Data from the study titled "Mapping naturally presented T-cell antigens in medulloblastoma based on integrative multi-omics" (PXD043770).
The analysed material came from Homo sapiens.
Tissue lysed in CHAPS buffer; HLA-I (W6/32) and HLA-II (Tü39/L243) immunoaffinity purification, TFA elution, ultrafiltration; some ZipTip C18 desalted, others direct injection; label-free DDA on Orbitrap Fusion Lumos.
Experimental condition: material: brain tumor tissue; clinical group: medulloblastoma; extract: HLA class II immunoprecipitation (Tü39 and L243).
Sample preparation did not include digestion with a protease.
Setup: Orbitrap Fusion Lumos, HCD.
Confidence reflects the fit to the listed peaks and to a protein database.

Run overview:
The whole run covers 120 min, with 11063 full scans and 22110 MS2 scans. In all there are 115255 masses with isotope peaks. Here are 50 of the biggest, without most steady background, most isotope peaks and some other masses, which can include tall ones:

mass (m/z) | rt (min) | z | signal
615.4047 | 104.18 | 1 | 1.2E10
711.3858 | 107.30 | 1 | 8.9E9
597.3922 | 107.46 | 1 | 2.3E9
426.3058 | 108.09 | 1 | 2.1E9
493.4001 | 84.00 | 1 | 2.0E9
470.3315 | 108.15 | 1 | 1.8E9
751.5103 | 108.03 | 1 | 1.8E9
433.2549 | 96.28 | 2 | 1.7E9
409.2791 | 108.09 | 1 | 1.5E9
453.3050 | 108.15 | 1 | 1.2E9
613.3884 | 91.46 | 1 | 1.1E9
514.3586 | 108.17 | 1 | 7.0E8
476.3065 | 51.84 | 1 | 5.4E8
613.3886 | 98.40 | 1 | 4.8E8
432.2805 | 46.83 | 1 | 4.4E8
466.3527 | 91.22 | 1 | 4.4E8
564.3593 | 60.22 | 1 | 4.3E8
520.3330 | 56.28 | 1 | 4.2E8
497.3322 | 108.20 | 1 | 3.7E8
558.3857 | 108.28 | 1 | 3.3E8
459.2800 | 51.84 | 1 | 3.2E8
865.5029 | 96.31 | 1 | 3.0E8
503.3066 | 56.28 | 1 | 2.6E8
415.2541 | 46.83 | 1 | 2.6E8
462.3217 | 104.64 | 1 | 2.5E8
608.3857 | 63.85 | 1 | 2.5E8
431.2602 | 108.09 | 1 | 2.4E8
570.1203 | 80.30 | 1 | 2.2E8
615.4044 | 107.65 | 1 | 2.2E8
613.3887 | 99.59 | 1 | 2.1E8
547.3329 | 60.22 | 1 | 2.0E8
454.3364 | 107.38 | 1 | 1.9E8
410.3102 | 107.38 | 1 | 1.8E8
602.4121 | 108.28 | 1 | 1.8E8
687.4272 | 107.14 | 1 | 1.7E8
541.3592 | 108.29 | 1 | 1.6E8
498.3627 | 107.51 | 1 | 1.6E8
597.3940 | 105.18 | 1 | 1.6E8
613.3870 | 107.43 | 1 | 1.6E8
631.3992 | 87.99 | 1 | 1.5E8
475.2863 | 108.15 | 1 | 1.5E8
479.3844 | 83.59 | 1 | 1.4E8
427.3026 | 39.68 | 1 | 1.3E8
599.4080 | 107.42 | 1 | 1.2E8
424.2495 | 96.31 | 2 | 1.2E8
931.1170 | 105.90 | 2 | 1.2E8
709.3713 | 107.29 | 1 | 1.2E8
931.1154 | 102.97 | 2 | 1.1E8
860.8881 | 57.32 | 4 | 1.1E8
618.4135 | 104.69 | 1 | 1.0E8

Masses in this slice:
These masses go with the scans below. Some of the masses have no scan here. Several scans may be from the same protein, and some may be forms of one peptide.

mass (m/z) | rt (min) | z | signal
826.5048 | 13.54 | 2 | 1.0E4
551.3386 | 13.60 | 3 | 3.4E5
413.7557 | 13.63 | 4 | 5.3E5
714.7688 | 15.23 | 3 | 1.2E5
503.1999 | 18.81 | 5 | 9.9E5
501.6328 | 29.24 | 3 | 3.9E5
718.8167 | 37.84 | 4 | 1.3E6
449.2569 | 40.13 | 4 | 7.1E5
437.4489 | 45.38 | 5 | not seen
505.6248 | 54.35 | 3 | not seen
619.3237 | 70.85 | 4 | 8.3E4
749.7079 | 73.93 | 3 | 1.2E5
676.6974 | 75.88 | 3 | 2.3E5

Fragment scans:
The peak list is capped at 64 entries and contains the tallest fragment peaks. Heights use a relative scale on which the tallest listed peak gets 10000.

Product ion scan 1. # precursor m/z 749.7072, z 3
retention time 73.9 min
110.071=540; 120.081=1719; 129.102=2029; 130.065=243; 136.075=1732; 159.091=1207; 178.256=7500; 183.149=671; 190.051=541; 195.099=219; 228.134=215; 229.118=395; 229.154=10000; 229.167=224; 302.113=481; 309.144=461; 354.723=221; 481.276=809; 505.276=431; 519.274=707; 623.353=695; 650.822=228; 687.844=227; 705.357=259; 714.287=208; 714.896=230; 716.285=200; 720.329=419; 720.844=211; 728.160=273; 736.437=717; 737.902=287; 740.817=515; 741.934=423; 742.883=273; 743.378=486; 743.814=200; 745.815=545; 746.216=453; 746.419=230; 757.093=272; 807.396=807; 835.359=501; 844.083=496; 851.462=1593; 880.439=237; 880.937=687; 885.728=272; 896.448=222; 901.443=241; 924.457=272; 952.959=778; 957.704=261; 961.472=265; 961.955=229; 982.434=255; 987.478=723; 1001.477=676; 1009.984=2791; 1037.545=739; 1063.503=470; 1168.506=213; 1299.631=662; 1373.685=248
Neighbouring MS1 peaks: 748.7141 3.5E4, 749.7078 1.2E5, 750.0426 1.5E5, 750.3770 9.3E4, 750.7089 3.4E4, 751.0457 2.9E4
Peptide candidates:
1) PPSAKAAIDWFDGKEFSGNPI	firm
Protein: RNA-binding protein FUS (FUS, P35637)
Ion assignments:
110.071=540 [?]; 120.081=1719 [F immonium]; 129.102=2029 [?]; 130.065=243 [?]; 136.075=1732 [?]; 159.091=1207 [W immonium]; 178.256=7500 [?]; 183.149=671 [?]; 190.051=541 [?]; 195.099=219 [?]; 228.134=215 [?]; 229.118=395 [int. ID]; 229.154=10000 [y2]; 229.167=224 [?]; 302.113=481 [int. DW]; 309.144=461 [?]; 354.723=221 [?]; 481.276=809 [b5]; 505.276=431 [?]; 519.274=707 [b10²⁺]; 623.353=695 [b7]; 650.822=228 [?]; 687.844=227 [?]; 705.357=259 [?]; 714.287=208 [?]; 714.896=230 [?]; 716.285=200 [?]; 720.329=419 [?]; 720.844=211 [?]; 728.160=273 [?]; 736.437=717 [b8]; 737.902=287 [?]; 740.817=515 [?]; 741.934=423 [?]; 742.883=273 [b14²⁺]; 743.378=486 [b14²⁺ 13C]; 743.814=200 [?]; 745.815=545 [?]; 746.216=453 [?]; 746.419=230 [?]; 757.093=272 [?]; 807.396=807 [b15²⁺]; 835.359=501 [?]; 844.083=496 [?]; 851.462=1593 [b9]; 880.439=237 [?]; 880.937=687 [b16²⁺]; 885.728=272 [?]; 896.448=222 [?]; 901.443=241 [?]; 924.457=272 [b17²⁺]; 952.959=778 [b18²⁺]; 957.704=261 [?]; 961.472=265 [?]; 961.955=229 [?]; 982.434=255 [?]; 987.478=723 [?]; 1001.477=676 [b19-NH3²⁺]; 1009.984=2791 [b19²⁺]; 1037.545=739 [b10]; 1063.503=470 [y10]; 1168.506=213 [?]; 1299.631=662 [b12]; 1373.685=248 [?]

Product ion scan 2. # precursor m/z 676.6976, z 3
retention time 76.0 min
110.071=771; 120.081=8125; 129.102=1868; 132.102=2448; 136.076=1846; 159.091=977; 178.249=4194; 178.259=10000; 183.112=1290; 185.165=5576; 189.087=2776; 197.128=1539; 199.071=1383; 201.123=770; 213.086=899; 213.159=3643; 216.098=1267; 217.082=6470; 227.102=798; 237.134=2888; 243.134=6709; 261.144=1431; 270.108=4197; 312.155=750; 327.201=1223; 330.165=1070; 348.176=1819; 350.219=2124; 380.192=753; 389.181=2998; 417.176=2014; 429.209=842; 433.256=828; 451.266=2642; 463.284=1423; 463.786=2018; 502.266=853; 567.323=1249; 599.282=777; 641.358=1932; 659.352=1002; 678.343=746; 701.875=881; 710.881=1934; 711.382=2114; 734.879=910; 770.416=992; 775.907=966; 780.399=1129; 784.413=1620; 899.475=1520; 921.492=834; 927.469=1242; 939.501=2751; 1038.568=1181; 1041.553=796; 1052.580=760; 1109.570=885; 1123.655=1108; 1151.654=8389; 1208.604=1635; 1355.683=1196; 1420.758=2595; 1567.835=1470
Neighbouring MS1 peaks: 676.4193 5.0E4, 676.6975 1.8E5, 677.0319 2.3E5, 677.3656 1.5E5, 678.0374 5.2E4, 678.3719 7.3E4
Peptide candidates:
1) IVNTNVPRASVPDGFLSEL	firm
Protein: Macrophage migration inhibitory factor (MIF, P14174)
Ion assignments:
110.071=771 [?]; 120.081=8125 [F immonium]; 129.102=1868 [?]; 132.102=2448 [y1]; 136.076=1846 [?]; 159.091=977 [?]; 178.249=4194 [?]; 178.259=10000 [?]; 183.112=1290 [int. LS-H2O]; 185.165=5576 [a2]; 189.087=2776 [int. SE-CO]; 197.128=1539 [int. VP]; 199.071=1383 [int. SE-H2O]; 201.123=770 [int. LS]; 213.086=899 [int. PD]; 213.159=3643 [b2]; 216.098=1267 [int. NT]; 217.082=6470 [int. SE]; 227.102=798 [?]; 237.134=2888 [?]; 243.134=6709 [y2-H2O]; 261.144=1431 [y2]; 270.108=4197 [int. PDG]; 312.155=750 [int. VPD]; 327.201=1223 [b3]; 330.165=1070 [y3-H2O]; 348.176=1819 [y3]; 350.219=2124 [?]; 380.192=753 [?]; 389.181=2998 [?]; 417.176=2014 [int. PDGF]; 429.209=842 [int. VNTN]; 433.256=828 [?]; 451.266=2642 [?]; 463.284=1423 [?]; 463.786=2018 [?]; 502.266=853 [?]; 567.323=1249 [b11-H2O²⁺]; 599.282=777 [?]; 641.358=1932 [b6]; 659.352=1002 [?]; 678.343=746 [?]; 701.875=881 [b14-H2O²⁺]; 710.881=1934 [b14²⁺]; 711.382=2114 [b14²⁺ 13C]; 734.879=910 [?]; 770.416=992 [?]; 775.907=966 [b15-NH3²⁺]; 780.399=1129 [?]; 784.413=1620 [b15²⁺]; 899.475=1520 [?]; 921.492=834 [?]; 927.469=1242 [?]; 939.501=2751 [?]; 1038.568=1181 [?]; 1041.553=796 [?]; 1052.580=760 [b10]; 1109.570=885 [?]; 1123.655=1108 [a11]; 1151.654=8389 [b11]; 1208.604=1635 [?]; 1355.683=1196 [?]; 1420.758=2595 [b14]; 1567.835=1470 [b15]

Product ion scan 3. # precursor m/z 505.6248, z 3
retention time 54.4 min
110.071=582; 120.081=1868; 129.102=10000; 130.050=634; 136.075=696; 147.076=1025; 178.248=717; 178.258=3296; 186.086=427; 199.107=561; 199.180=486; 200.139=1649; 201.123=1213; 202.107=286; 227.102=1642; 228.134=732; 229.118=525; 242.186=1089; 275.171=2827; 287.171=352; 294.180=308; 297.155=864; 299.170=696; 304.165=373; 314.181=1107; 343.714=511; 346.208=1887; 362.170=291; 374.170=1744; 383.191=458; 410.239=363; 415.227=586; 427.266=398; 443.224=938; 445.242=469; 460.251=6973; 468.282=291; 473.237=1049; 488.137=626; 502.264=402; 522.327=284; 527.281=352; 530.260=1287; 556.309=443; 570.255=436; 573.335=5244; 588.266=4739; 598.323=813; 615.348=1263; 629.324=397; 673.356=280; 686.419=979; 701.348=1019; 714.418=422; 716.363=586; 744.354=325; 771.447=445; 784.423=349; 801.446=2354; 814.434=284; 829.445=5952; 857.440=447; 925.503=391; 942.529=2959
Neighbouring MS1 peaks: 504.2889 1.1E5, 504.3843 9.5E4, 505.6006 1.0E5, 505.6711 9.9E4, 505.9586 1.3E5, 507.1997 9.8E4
Peptide candidates:
1) LKPEFVDIINAKQ	firm
Protein: Triosephosphate isomerase (TPI1, P60174)
Ion assignments:
110.071=582 [?]; 120.081=1868 [F immonium]; 129.102=10000 [?]; 130.050=634 [y1-NH3]; 136.075=696 [?]; 147.076=1025 [y1]; 178.248=717 [?]; 178.258=3296 [?]; 186.086=427 [int. NA]; 199.107=561 [int. PE-CO]; 199.180=486 [?]; 200.139=1649 [int. AK]; 201.123=1213 [int. DI-CO]; 202.107=286 [?]; 227.102=1642 [int. PE]; 228.134=732 [int. IN]; 229.118=525 [int. DI]; 242.186=1089 [b2]; 275.171=2827 [y2]; 287.171=352 [y5²⁺]; 294.180=308 [?]; 297.155=864 [?]; 299.170=696 [b5-H2O²⁺]; 304.165=373 [?]; 314.181=1107 [int. NAK]; 343.714=511 [y6²⁺]; 346.208=1887 [y3]; 362.170=291 [int. FVD]; 374.170=1744 [int. PEF]; 383.191=458 [?]; 410.239=363 [?]; 415.227=586 [b7²⁺]; 427.266=398 [int. INAK]; 443.224=938 [y4-NH3]; 445.242=469 [?]; 460.251=6973 [y4]; 468.282=291 [b4]; 473.237=1049 [int. PEFV]; 488.137=626 [?]; 502.264=402 [int. KPEF]; 522.327=284 [?]; 527.281=352 [?]; 530.260=1287 [?]; 556.309=443 [y5-NH3]; 570.255=436 [?]; 573.335=5244 [y5]; 588.266=4739 [int. PEFVD]; 598.323=813 [b5-NH3]; 615.348=1263 [b5]; 629.324=397 [?]; 673.356=280 [?]; 686.419=979 [y6]; 701.348=1019 [int. PEFVDI]; 714.418=422 [b6]; 716.363=586 [?]; 744.354=325 [?]; 771.447=445 [?]; 784.423=349 [y7-NH3]; 801.446=2354 [y7]; 814.434=284 [?]; 829.445=5952 [b7]; 857.440=447 [?]; 925.503=391 [b8-NH3]; 942.529=2959 [b8]

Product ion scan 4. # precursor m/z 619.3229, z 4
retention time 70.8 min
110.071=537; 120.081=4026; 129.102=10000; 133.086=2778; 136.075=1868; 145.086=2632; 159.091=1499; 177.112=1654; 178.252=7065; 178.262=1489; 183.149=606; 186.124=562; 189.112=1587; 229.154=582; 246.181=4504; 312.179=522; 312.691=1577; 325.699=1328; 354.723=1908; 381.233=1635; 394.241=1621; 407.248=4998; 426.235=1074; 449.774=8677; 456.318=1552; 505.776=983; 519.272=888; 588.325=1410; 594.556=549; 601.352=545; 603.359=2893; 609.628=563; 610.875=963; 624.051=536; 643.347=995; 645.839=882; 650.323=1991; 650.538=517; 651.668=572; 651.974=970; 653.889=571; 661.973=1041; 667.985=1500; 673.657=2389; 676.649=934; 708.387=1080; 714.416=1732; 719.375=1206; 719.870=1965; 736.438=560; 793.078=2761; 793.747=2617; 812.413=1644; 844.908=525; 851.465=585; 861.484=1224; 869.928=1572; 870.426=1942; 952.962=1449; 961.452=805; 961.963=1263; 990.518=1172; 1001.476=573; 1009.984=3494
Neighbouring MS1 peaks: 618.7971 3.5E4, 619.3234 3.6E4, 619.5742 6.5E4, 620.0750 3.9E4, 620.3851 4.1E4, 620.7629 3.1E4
Relative to scan 1, the neutral mass is about 227.16 Da heavier. Recurring here: that scan's b8, b9, b10²⁺, b18²⁺ and b19²⁺. Moved by the same mass: scan 1's y2 to 456.32 (y4 here).
Peptide candidates:
1) PPSAKAAIDWFDGKEFSGNPIKV	firm
Protein: RNA-binding protein FUS (FUS, P35637)
Ion assignments:
110.071=537 [?]; 120.081=4026 [F immonium]; 129.102=10000 [?]; 133.086=2778 [?]; 136.075=1868 [?]; 145.086=2632 [?]; 159.091=1499 [W immonium]; 177.112=1654 [?]; 178.252=7065 [?]; 178.262=1489 [?]; 183.149=606 [?]; 186.124=562 [?]; 189.112=1587 [?]; 229.154=582 [y2-NH3]; 246.181=4504 [y2]; 312.179=522 [b7²⁺]; 312.691=1577 [?]; 325.699=1328 [?]; 354.723=1908 [?]; 381.233=1635 [?]; 394.241=1621 [?]; 407.248=4998 [?]; 426.235=1074 [b9²⁺]; 449.774=8677 [?]; 456.318=1552 [y4]; 505.776=983 [?]; 519.272=888 [b10²⁺]; 588.325=1410 [y11²⁺]; 594.556=549 [?]; 601.352=545 [?]; 603.359=2893 [?]; 609.628=563 [?]; 610.875=963 [?]; 624.051=536 [?]; 643.347=995 [?]; 645.839=882 [y12²⁺]; 650.323=1991 [b12²⁺]; 650.538=517 [?]; 651.668=572 [?]; 651.974=970 [?]; 653.889=571 [?]; 661.973=1041 [?]; 667.985=1500 [?]; 673.657=2389 [b19³⁺]; 676.649=934 [?]; 708.387=1080 [?]; 714.416=1732 [y7]; 719.375=1206 [y13²⁺]; 719.870=1965 [y13²⁺ 13C]; 736.438=560 [b8]; 793.078=2761 [y22³⁺]; 793.747=2617 [?]; 812.413=1644 [y14²⁺]; 844.908=525 [?]; 851.465=585 [b9]; 861.484=1224 [y8]; 869.928=1572 [y15²⁺]; 870.426=1942 [y15²⁺ 13C]; 952.962=1449 [b18²⁺]; 961.452=805 [?]; 961.963=1263 [?]; 990.518=1172 [y9]; 1001.476=573 [b19-NH3²⁺]; 1009.984=3494 [b19²⁺]

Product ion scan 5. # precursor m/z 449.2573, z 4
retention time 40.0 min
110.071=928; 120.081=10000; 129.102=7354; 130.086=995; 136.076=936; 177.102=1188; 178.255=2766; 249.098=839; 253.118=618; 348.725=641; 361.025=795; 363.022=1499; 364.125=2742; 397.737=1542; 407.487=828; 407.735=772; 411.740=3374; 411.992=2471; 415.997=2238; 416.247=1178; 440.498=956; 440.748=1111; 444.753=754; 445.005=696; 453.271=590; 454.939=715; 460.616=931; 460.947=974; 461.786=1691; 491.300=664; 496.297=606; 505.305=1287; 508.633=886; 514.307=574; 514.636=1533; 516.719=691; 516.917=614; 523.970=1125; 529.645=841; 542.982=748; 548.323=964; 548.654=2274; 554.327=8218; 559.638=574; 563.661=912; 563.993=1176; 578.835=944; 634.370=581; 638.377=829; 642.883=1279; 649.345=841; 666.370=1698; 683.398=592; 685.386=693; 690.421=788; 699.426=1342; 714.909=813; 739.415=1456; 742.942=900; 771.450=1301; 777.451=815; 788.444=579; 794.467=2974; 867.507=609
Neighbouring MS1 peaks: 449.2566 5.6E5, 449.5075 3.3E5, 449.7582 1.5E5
Peptide candidates:
1) KRFSFKKSFKLSGFS	firm
Protein: Myristoylated alanine-rich C-kinase substrate (MARCKS, P29966)
Ion assignments:
110.071=928 [?]; 120.081=10000 [F immonium]; 129.102=7354 [?]; 130.086=995 [?]; 136.076=936 [?]; 177.102=1188 [?]; 178.255=2766 [?]; 249.098=839 [?]; 253.118=618 [y2]; 348.725=641 [?]; 361.025=795 [?]; 363.022=1499 [?]; 364.125=2742 [?]; 397.737=1542 [b6²⁺]; 407.487=828 [?]; 407.735=772 [?]; 411.740=3374 [?]; 411.992=2471 [?]; 415.997=2238 [?]; 416.247=1178 [?]; 440.498=956 [?]; 440.748=1111 [?]; 444.753=754 [p-H2O⁴⁺]; 445.005=696 [p-NH3⁴⁺]; 453.271=590 [b7-NH3²⁺]; 454.939=715 [?]; 460.616=931 [?]; 460.947=974 [?]; 461.786=1691 [b7²⁺]; 491.300=664 [int. SFKK]; 496.297=606 [b8-H2O²⁺]; 505.305=1287 [b8²⁺]; 508.633=886 [?]; 514.307=574 [?]; 514.636=1533 [b13³⁺]; 516.719=691 [?]; 516.917=614 [?]; 523.970=1125 [?]; 529.645=841 [?]; 542.982=748 [?]; 548.323=964 [?]; 548.654=2274 [?]; 554.327=8218 [?]; 559.638=574 [?]; 563.661=912 [b14³⁺]; 563.993=1176 [b14³⁺ 13C]; 578.835=944 [b9²⁺]; 634.370=581 [b10-NH3²⁺]; 638.377=829 [a5]; 642.883=1279 [b10²⁺]; 649.345=841 [b5-NH3]; 666.370=1698 [b5]; 683.398=592 [?]; 685.386=693 [?]; 690.421=788 [b11-H2O²⁺]; 699.426=1342 [b11²⁺]; 714.909=813 [?]; 739.415=1456 [?]; 742.942=900 [b12²⁺]; 771.450=1301 [b13²⁺]; 777.451=815 [b6-NH3]; 788.444=579 [?]; 794.467=2974 [b6]; 867.507=609 [?]

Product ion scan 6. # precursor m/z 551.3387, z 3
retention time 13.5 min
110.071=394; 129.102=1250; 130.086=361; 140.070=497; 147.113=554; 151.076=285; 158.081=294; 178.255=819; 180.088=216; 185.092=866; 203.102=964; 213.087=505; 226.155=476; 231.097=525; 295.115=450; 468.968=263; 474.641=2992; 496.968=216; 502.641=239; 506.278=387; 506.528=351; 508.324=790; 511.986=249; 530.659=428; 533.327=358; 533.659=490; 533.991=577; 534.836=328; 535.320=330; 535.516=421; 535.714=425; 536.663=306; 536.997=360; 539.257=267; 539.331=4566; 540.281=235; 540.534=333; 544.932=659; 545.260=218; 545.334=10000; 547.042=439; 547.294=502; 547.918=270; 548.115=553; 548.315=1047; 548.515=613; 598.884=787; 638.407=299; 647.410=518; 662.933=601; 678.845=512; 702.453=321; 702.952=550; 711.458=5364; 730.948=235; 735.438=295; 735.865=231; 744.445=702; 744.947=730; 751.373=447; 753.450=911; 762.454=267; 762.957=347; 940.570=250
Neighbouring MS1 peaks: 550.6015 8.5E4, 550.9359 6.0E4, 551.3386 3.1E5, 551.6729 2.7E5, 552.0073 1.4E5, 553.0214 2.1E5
Peptide candidates:
1) ETPKKKKKRFSFK	firm
Protein: Myristoylated alanine-rich C-kinase substrate (MARCKS, P29966)
Ion assignments:
110.071=394 [?]; 129.102=1250 [y1-H2O]; 130.086=361 [y1-NH3]; 140.070=497 [?]; 147.113=554 [y1]; 151.076=285 [?]; 158.081=294 [?]; 178.255=819 [?]; 180.088=216 [?]; 185.092=866 [?]; 203.102=964 [a2]; 213.087=505 [b2-H2O]; 226.155=476 [int. PK]; 231.097=525 [b2]; 295.115=450 [?]; 468.968=263 [?]; 474.641=2992 [y11³⁺]; 496.968=216 [?]; 502.641=239 [?]; 506.278=387 [?]; 506.528=351 [?]; 508.324=790 [y12³⁺]; 511.986=249 [?]; 530.659=428 [?]; 533.327=358 [?]; 533.659=490 [?]; 533.991=577 [?]; 534.836=328 [y8²⁺]; 535.320=330 [?]; 535.516=421 [?]; 535.714=425 [?]; 536.663=306 [?]; 536.997=360 [?]; 539.257=267 [?]; 539.331=4566 [?]; 540.281=235 [?]; 540.534=333 [?]; 544.932=659 [?]; 545.260=218 [?]; 545.334=10000 [p-H2O³⁺]; 547.042=439 [?]; 547.294=502 [?]; 547.918=270 [?]; 548.115=553 [?]; 548.315=1047 [?]; 548.515=613 [?]; 598.884=787 [y9²⁺]; 638.407=299 [?]; 647.410=518 [?]; 662.933=601 [y10²⁺]; 678.845=512 [?]; 702.453=321 [y11-H2O²⁺]; 702.952=550 [?]; 711.458=5364 [y11²⁺]; 730.948=235 [?]; 735.438=295 [?]; 735.865=231 [?]; 744.445=702 [b12-H2O²⁺]; 744.947=730 [b12-H2O²⁺ 13C]; 751.373=447 [?]; 753.450=911 [b12²⁺]; 762.454=267 [?]; 762.957=347 [?]; 940.570=250 [y7]

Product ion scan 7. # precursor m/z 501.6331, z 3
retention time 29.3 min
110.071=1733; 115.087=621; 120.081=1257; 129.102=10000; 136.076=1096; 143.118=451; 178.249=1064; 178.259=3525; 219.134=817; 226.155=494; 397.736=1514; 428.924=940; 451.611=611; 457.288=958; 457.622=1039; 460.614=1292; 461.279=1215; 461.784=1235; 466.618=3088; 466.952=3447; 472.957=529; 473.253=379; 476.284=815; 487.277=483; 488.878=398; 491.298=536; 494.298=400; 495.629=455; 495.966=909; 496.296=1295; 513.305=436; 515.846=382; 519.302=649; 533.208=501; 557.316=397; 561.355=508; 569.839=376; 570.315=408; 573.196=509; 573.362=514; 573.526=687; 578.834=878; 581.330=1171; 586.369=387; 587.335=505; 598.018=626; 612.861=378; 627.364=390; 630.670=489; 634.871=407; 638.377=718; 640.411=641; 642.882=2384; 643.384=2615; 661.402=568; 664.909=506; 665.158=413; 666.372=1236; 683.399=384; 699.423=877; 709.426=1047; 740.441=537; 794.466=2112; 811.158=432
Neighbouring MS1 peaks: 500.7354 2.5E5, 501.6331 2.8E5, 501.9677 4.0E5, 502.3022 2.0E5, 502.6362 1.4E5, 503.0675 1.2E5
Compared with scan 5, this peptide measures about 291.12 Da lighter. Shared peaks include scan 5's b5, b6, b6²⁺, b7²⁺, b9²⁺, b10²⁺ and b11²⁺.
Peptide candidates:
1) KRFSFKKSFKLS	firm
Protein: Myristoylated alanine-rich C-kinase substrate (MARCKS, P29966)
Ion assignments:
110.071=1733 [?]; 115.087=621 [?]; 120.081=1257 [F immonium]; 129.102=10000 [?]; 136.076=1096 [?]; 143.118=451 [?]; 178.249=1064 [?]; 178.259=3525 [?]; 219.134=817 [y2]; 226.155=494 [?]; 397.736=1514 [b6²⁺]; 428.924=940 [?]; 451.611=611 [?]; 457.288=958 [?]; 457.622=1039 [?]; 460.614=1292 [?]; 461.279=1215 [?]; 461.784=1235 [b7²⁺]; 466.618=3088 [?]; 466.952=3447 [?]; 472.957=529 [?]; 473.253=379 [?]; 476.284=815 [y4-H2O]; 487.277=483 [?]; 488.878=398 [?]; 491.298=536 [int. SFKK]; 494.298=400 [y4]; 495.629=455 [p-H2O³⁺]; 495.966=909 [?]; 496.296=1295 [b8-H2O²⁺]; 513.305=436 [?]; 515.846=382 [?]; 519.302=649 [b4]; 533.208=501 [?]; 557.316=397 [?]; 561.355=508 [?]; 569.839=376 [?]; 570.315=408 [b9-NH3²⁺]; 573.196=509 [?]; 573.362=514 [?]; 573.526=687 [?]; 578.834=878 [b9²⁺]; 581.330=1171 [y5]; 586.369=387 [?]; 587.335=505 [?]; 598.018=626 [?]; 612.861=378 [?]; 627.364=390 [?]; 630.670=489 [?]; 634.871=407 [?]; 638.377=718 [a5]; 640.411=641 [?]; 642.882=2384 [b10²⁺]; 643.384=2615 [b10²⁺ 13C]; 661.402=568 [?]; 664.909=506 [?]; 665.158=413 [?]; 666.372=1236 [b5]; 683.399=384 [?]; 699.423=877 [b11²⁺]; 709.426=1047 [y6]; 740.441=537 [?]; 794.466=2112 [b6]; 811.158=432 [?]

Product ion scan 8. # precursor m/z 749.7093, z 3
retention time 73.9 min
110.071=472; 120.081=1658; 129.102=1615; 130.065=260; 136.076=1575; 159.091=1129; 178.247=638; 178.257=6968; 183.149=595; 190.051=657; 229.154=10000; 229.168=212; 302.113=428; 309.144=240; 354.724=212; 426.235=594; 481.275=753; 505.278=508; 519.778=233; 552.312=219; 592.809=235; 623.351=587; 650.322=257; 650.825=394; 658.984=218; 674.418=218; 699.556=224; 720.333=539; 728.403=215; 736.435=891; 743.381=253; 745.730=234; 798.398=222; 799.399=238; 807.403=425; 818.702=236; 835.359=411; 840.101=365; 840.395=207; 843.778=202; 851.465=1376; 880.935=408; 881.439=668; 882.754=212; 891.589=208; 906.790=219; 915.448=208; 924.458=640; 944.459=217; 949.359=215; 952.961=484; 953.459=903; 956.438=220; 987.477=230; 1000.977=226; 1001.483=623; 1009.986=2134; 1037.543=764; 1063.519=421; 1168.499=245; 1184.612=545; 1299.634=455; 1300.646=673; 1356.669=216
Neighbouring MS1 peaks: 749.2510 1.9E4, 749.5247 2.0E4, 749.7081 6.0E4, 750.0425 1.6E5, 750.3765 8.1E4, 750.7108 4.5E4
The same precursor as scan 1 and at about the same time. The peaks in common include scan 1's b10, b12, b15²⁺, b16²⁺, b17²⁺, b18²⁺, b19²⁺ and y2.
Peptide candidates:
1) PPSAKAAIDWFDGKEFSGNPI	firm
Protein: RNA-binding protein FUS (FUS, P35637)
Ion assignments:
110.071=472 [?]; 120.081=1658 [F immonium]; 129.102=1615 [?]; 130.065=260 [?]; 136.076=1575 [?]; 159.091=1129 [W immonium]; 178.247=638 [?]; 178.257=6968 [?]; 183.149=595 [?]; 190.051=657 [?]; 229.154=10000 [y2]; 229.168=212 [?]; 302.113=428 [int. DW]; 309.144=240 [?]; 354.724=212 [?]; 426.235=594 [b9²⁺]; 481.275=753 [b5]; 505.278=508 [?]; 519.778=233 [?]; 552.312=219 [b6]; 592.809=235 [b11²⁺]; 623.351=587 [b7]; 650.322=257 [b12²⁺]; 650.825=394 [b12²⁺ 13C]; 658.984=218 [?]; 674.418=218 [?]; 699.556=224 [?]; 720.333=539 [?]; 728.403=215 [?]; 736.435=891 [b8]; 743.381=253 [?]; 745.730=234 [?]; 798.398=222 [b15-H2O²⁺]; 799.399=238 [?]; 807.403=425 [b15²⁺]; 818.702=236 [?]; 835.359=411 [?]; 840.101=365 [?]; 840.395=207 [?]; 843.778=202 [?]; 851.465=1376 [b9]; 880.935=408 [b16²⁺]; 881.439=668 [b16²⁺ 13C]; 882.754=212 [?]; 891.589=208 [?]; 906.790=219 [?]; 915.448=208 [b17-H2O²⁺]; 924.458=640 [b17²⁺]; 944.459=217 [b18-NH3²⁺]; 949.359=215 [?]; 952.961=484 [b18²⁺]; 953.459=903 [b18²⁺ 13C]; 956.438=220 [?]; 987.477=230 [?]; 1000.977=226 [b19-H2O²⁺]; 1001.483=623 [?]; 1009.986=2134 [b19²⁺]; 1037.543=764 [b10]; 1063.519=421 [?]; 1168.499=245 [?]; 1184.612=545 [b11]; 1299.634=455 [b12]; 1300.646=673 [b12 13C]; 1356.669=216 [b13]

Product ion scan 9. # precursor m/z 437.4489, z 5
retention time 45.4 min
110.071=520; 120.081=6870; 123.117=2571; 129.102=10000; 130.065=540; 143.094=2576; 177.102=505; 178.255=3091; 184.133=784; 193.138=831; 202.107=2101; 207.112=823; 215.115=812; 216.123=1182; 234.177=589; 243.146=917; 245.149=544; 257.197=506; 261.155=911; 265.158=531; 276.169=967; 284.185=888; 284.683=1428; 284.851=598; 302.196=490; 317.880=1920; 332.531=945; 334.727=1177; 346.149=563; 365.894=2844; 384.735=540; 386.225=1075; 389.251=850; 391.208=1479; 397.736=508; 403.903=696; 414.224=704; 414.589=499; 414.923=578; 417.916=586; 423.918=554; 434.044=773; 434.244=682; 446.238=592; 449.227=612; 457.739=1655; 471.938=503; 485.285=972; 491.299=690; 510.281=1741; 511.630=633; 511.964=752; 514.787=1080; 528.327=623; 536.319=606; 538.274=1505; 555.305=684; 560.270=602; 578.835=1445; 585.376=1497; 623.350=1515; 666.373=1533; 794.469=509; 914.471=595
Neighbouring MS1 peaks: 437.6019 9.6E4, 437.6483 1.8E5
Peptide candidates:
1) RFSFKKSFKLSGFSFKKN	firm
Protein: Myristoylated alanine-rich C-kinase substrate (MARCKS, P29966)
Ion assignments:
110.071=520 [?]; 120.081=6870 [F immonium]; 123.117=2571 [?]; 129.102=10000 [?]; 130.065=540 [?]; 143.094=2576 [?]; 177.102=505 [?]; 178.255=3091 [?]; 184.133=784 [?]; 193.138=831 [?]; 202.107=2101 [?]; 207.112=823 [?]; 215.115=812 [?]; 216.123=1182 [?]; 234.177=589 [?]; 243.146=917 [y2-H2O]; 245.149=544 [?]; 257.197=506 [?]; 261.155=911 [y2]; 265.158=531 [?]; 276.169=967 [?]; 284.185=888 [?]; 284.683=1428 [?]; 284.851=598 [?]; 302.196=490 [?]; 317.880=1920 [?]; 332.531=945 [?]; 334.727=1177 [?]; 346.149=563 [?]; 365.894=2844 [?]; 384.735=540 [?]; 386.225=1075 [b9³⁺]; 389.251=850 [y3]; 391.208=1479 [b3]; 397.736=508 [b6²⁺]; 403.903=696 [?]; 414.224=704 [y7²⁺]; 414.589=499 [?]; 414.923=578 [?]; 417.916=586 [?]; 423.918=554 [b10³⁺]; 434.044=773 [p-NH3⁵⁺]; 434.244=682 [p-NH3⁵⁺ 13C]; 446.238=592 [?]; 449.227=612 [y8-NH3²⁺]; 457.739=1655 [y8²⁺]; 471.938=503 [b12³⁺]; 485.285=972 [?]; 491.299=690 [int. SFKK]; 510.281=1741 [a4]; 511.630=633 [?]; 511.964=752 [?]; 514.787=1080 [b8²⁺]; 528.327=623 [?]; 536.319=606 [y4]; 538.274=1505 [b4]; 555.305=684 [?]; 560.270=602 [?]; 578.835=1445 [b9²⁺]; 585.376=1497 [?]; 623.350=1515 [y5]; 666.373=1533 [b5]; 794.469=509 [b6]; 914.471=595 [y8]

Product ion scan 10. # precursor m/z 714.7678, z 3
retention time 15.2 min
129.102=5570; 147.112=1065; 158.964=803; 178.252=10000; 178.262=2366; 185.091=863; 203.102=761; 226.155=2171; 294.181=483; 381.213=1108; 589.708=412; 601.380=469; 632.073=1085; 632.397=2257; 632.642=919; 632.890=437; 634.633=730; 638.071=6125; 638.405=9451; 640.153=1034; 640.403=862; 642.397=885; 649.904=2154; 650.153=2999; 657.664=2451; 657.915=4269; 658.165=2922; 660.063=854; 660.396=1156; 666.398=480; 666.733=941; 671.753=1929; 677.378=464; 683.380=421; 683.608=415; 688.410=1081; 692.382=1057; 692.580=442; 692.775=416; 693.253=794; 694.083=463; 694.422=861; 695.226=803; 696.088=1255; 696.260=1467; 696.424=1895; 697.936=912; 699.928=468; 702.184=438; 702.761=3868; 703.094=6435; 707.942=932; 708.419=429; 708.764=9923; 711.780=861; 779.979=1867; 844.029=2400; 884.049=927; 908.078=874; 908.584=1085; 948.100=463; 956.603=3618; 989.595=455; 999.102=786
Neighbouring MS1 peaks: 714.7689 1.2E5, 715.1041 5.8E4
Compared with scan 6, this peptide measures about 490.29 Da heavier. Recurring here: scan 6's y1. Shifted by that mass, divided by the ion's charge: that scan's y8²⁺ to 779.98 (y12²⁺ here), y9²⁺ to 844.03 (y13²⁺ here), y10²⁺ to 908.08 (y14²⁺ here), y11²⁺ to 956.60 (y15²⁺ here), y11³⁺ to 638.07 (y15³⁺ here).
Peptide candidates:
1) ETPKKKKKRFSFKKSFK	good
Protein: Myristoylated alanine-rich C-kinase substrate (MARCKS, P29966)
Ion assignments:
129.102=5570 [y1-H2O]; 147.112=1065 [y1]; 158.964=803 [?]; 178.252=10000 [?]; 178.262=2366 [?]; 185.091=863 [?]; 203.102=761 [a2]; 226.155=2171 [?]; 294.181=483 [y2]; 381.213=1108 [y3]; 589.708=412 [?]; 601.380=469 [?]; 632.073=1085 [?]; 632.397=2257 [?]; 632.642=919 [?]; 632.890=437 [?]; 634.633=730 [?]; 638.071=6125 [y15³⁺]; 638.405=9451 [y15³⁺ 13C]; 640.153=1034 [?]; 640.403=862 [?]; 642.397=885 [?]; 649.904=2154 [?]; 650.153=2999 [?]; 657.664=2451 [?]; 657.915=4269 [?]; 658.165=2922 [?]; 660.063=854 [?]; 660.396=1156 [?]; 666.398=480 [?]; 666.733=941 [?]; 671.753=1929 [y16³⁺]; 677.378=464 [?]; 683.380=421 [?]; 683.608=415 [?]; 688.410=1081 [?]; 692.382=1057 [?]; 692.580=442 [?]; 692.775=416 [?]; 693.253=794 [?]; 694.083=463 [?]; 694.422=861 [b6-H2O]; 695.226=803 [?]; 696.088=1255 [?]; 696.260=1467 [?]; 696.424=1895 [?]; 697.936=912 [?]; 699.928=468 [?]; 702.184=438 [?]; 702.761=3868 [?]; 703.094=6435 [?]; 707.942=932 [?]; 708.419=429 [?]; 708.764=9923 [p-H2O³⁺]; 711.780=861 [?]; 779.979=1867 [y12²⁺]; 844.029=2400 [y13²⁺]; 884.049=927 [?]; 908.078=874 [y14²⁺]; 908.584=1085 [y14²⁺ 13C]; 948.100=463 [y15-NH3²⁺]; 956.603=3618 [y15²⁺]; 989.595=455 [b16-H2O²⁺]; 999.102=786 [?]

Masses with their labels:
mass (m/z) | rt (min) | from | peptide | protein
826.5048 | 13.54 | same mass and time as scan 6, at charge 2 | ETPKKKKKRFSFK | MARCKS
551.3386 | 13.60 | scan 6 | ETPKKKKKRFSFK | MARCKS
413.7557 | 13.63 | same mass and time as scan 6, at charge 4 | ETPKKKKKRFSFK | MARCKS
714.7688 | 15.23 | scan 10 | ETPKKKKKRFSFKKSFK | MARCKS
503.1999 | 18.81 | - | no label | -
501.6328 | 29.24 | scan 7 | KRFSFKKSFKLS | MARCKS
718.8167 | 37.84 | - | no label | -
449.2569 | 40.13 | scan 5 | KRFSFKKSFKLSGFS | MARCKS
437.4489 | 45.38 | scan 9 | RFSFKKSFKLSGFSFKKN | MARCKS
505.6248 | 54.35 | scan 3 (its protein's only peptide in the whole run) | LKPEFVDIINAKQ | TPI1 (rests on one peptide)
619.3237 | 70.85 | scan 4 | PPSAKAAIDWFDGKEFSGNPIKV | FUS
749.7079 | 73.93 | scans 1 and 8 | PPSAKAAIDWFDGKEFSGNPI | FUS
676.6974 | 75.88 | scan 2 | IVNTNVPRASVPDGFLSEL | MIF

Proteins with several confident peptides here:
- Scans 1, 4 and 8: 2 peptides of RNA-binding protein FUS (FUS, P35637). These scans cover residues 344-366 of its 526 residues.
- Scans 5, 6, 7, 9 and 10: 5 peptides of Myristoylated alanine-rich C-kinase substrate (MARCKS, P29966). These scans cover residues 149-174 of its 332 residues.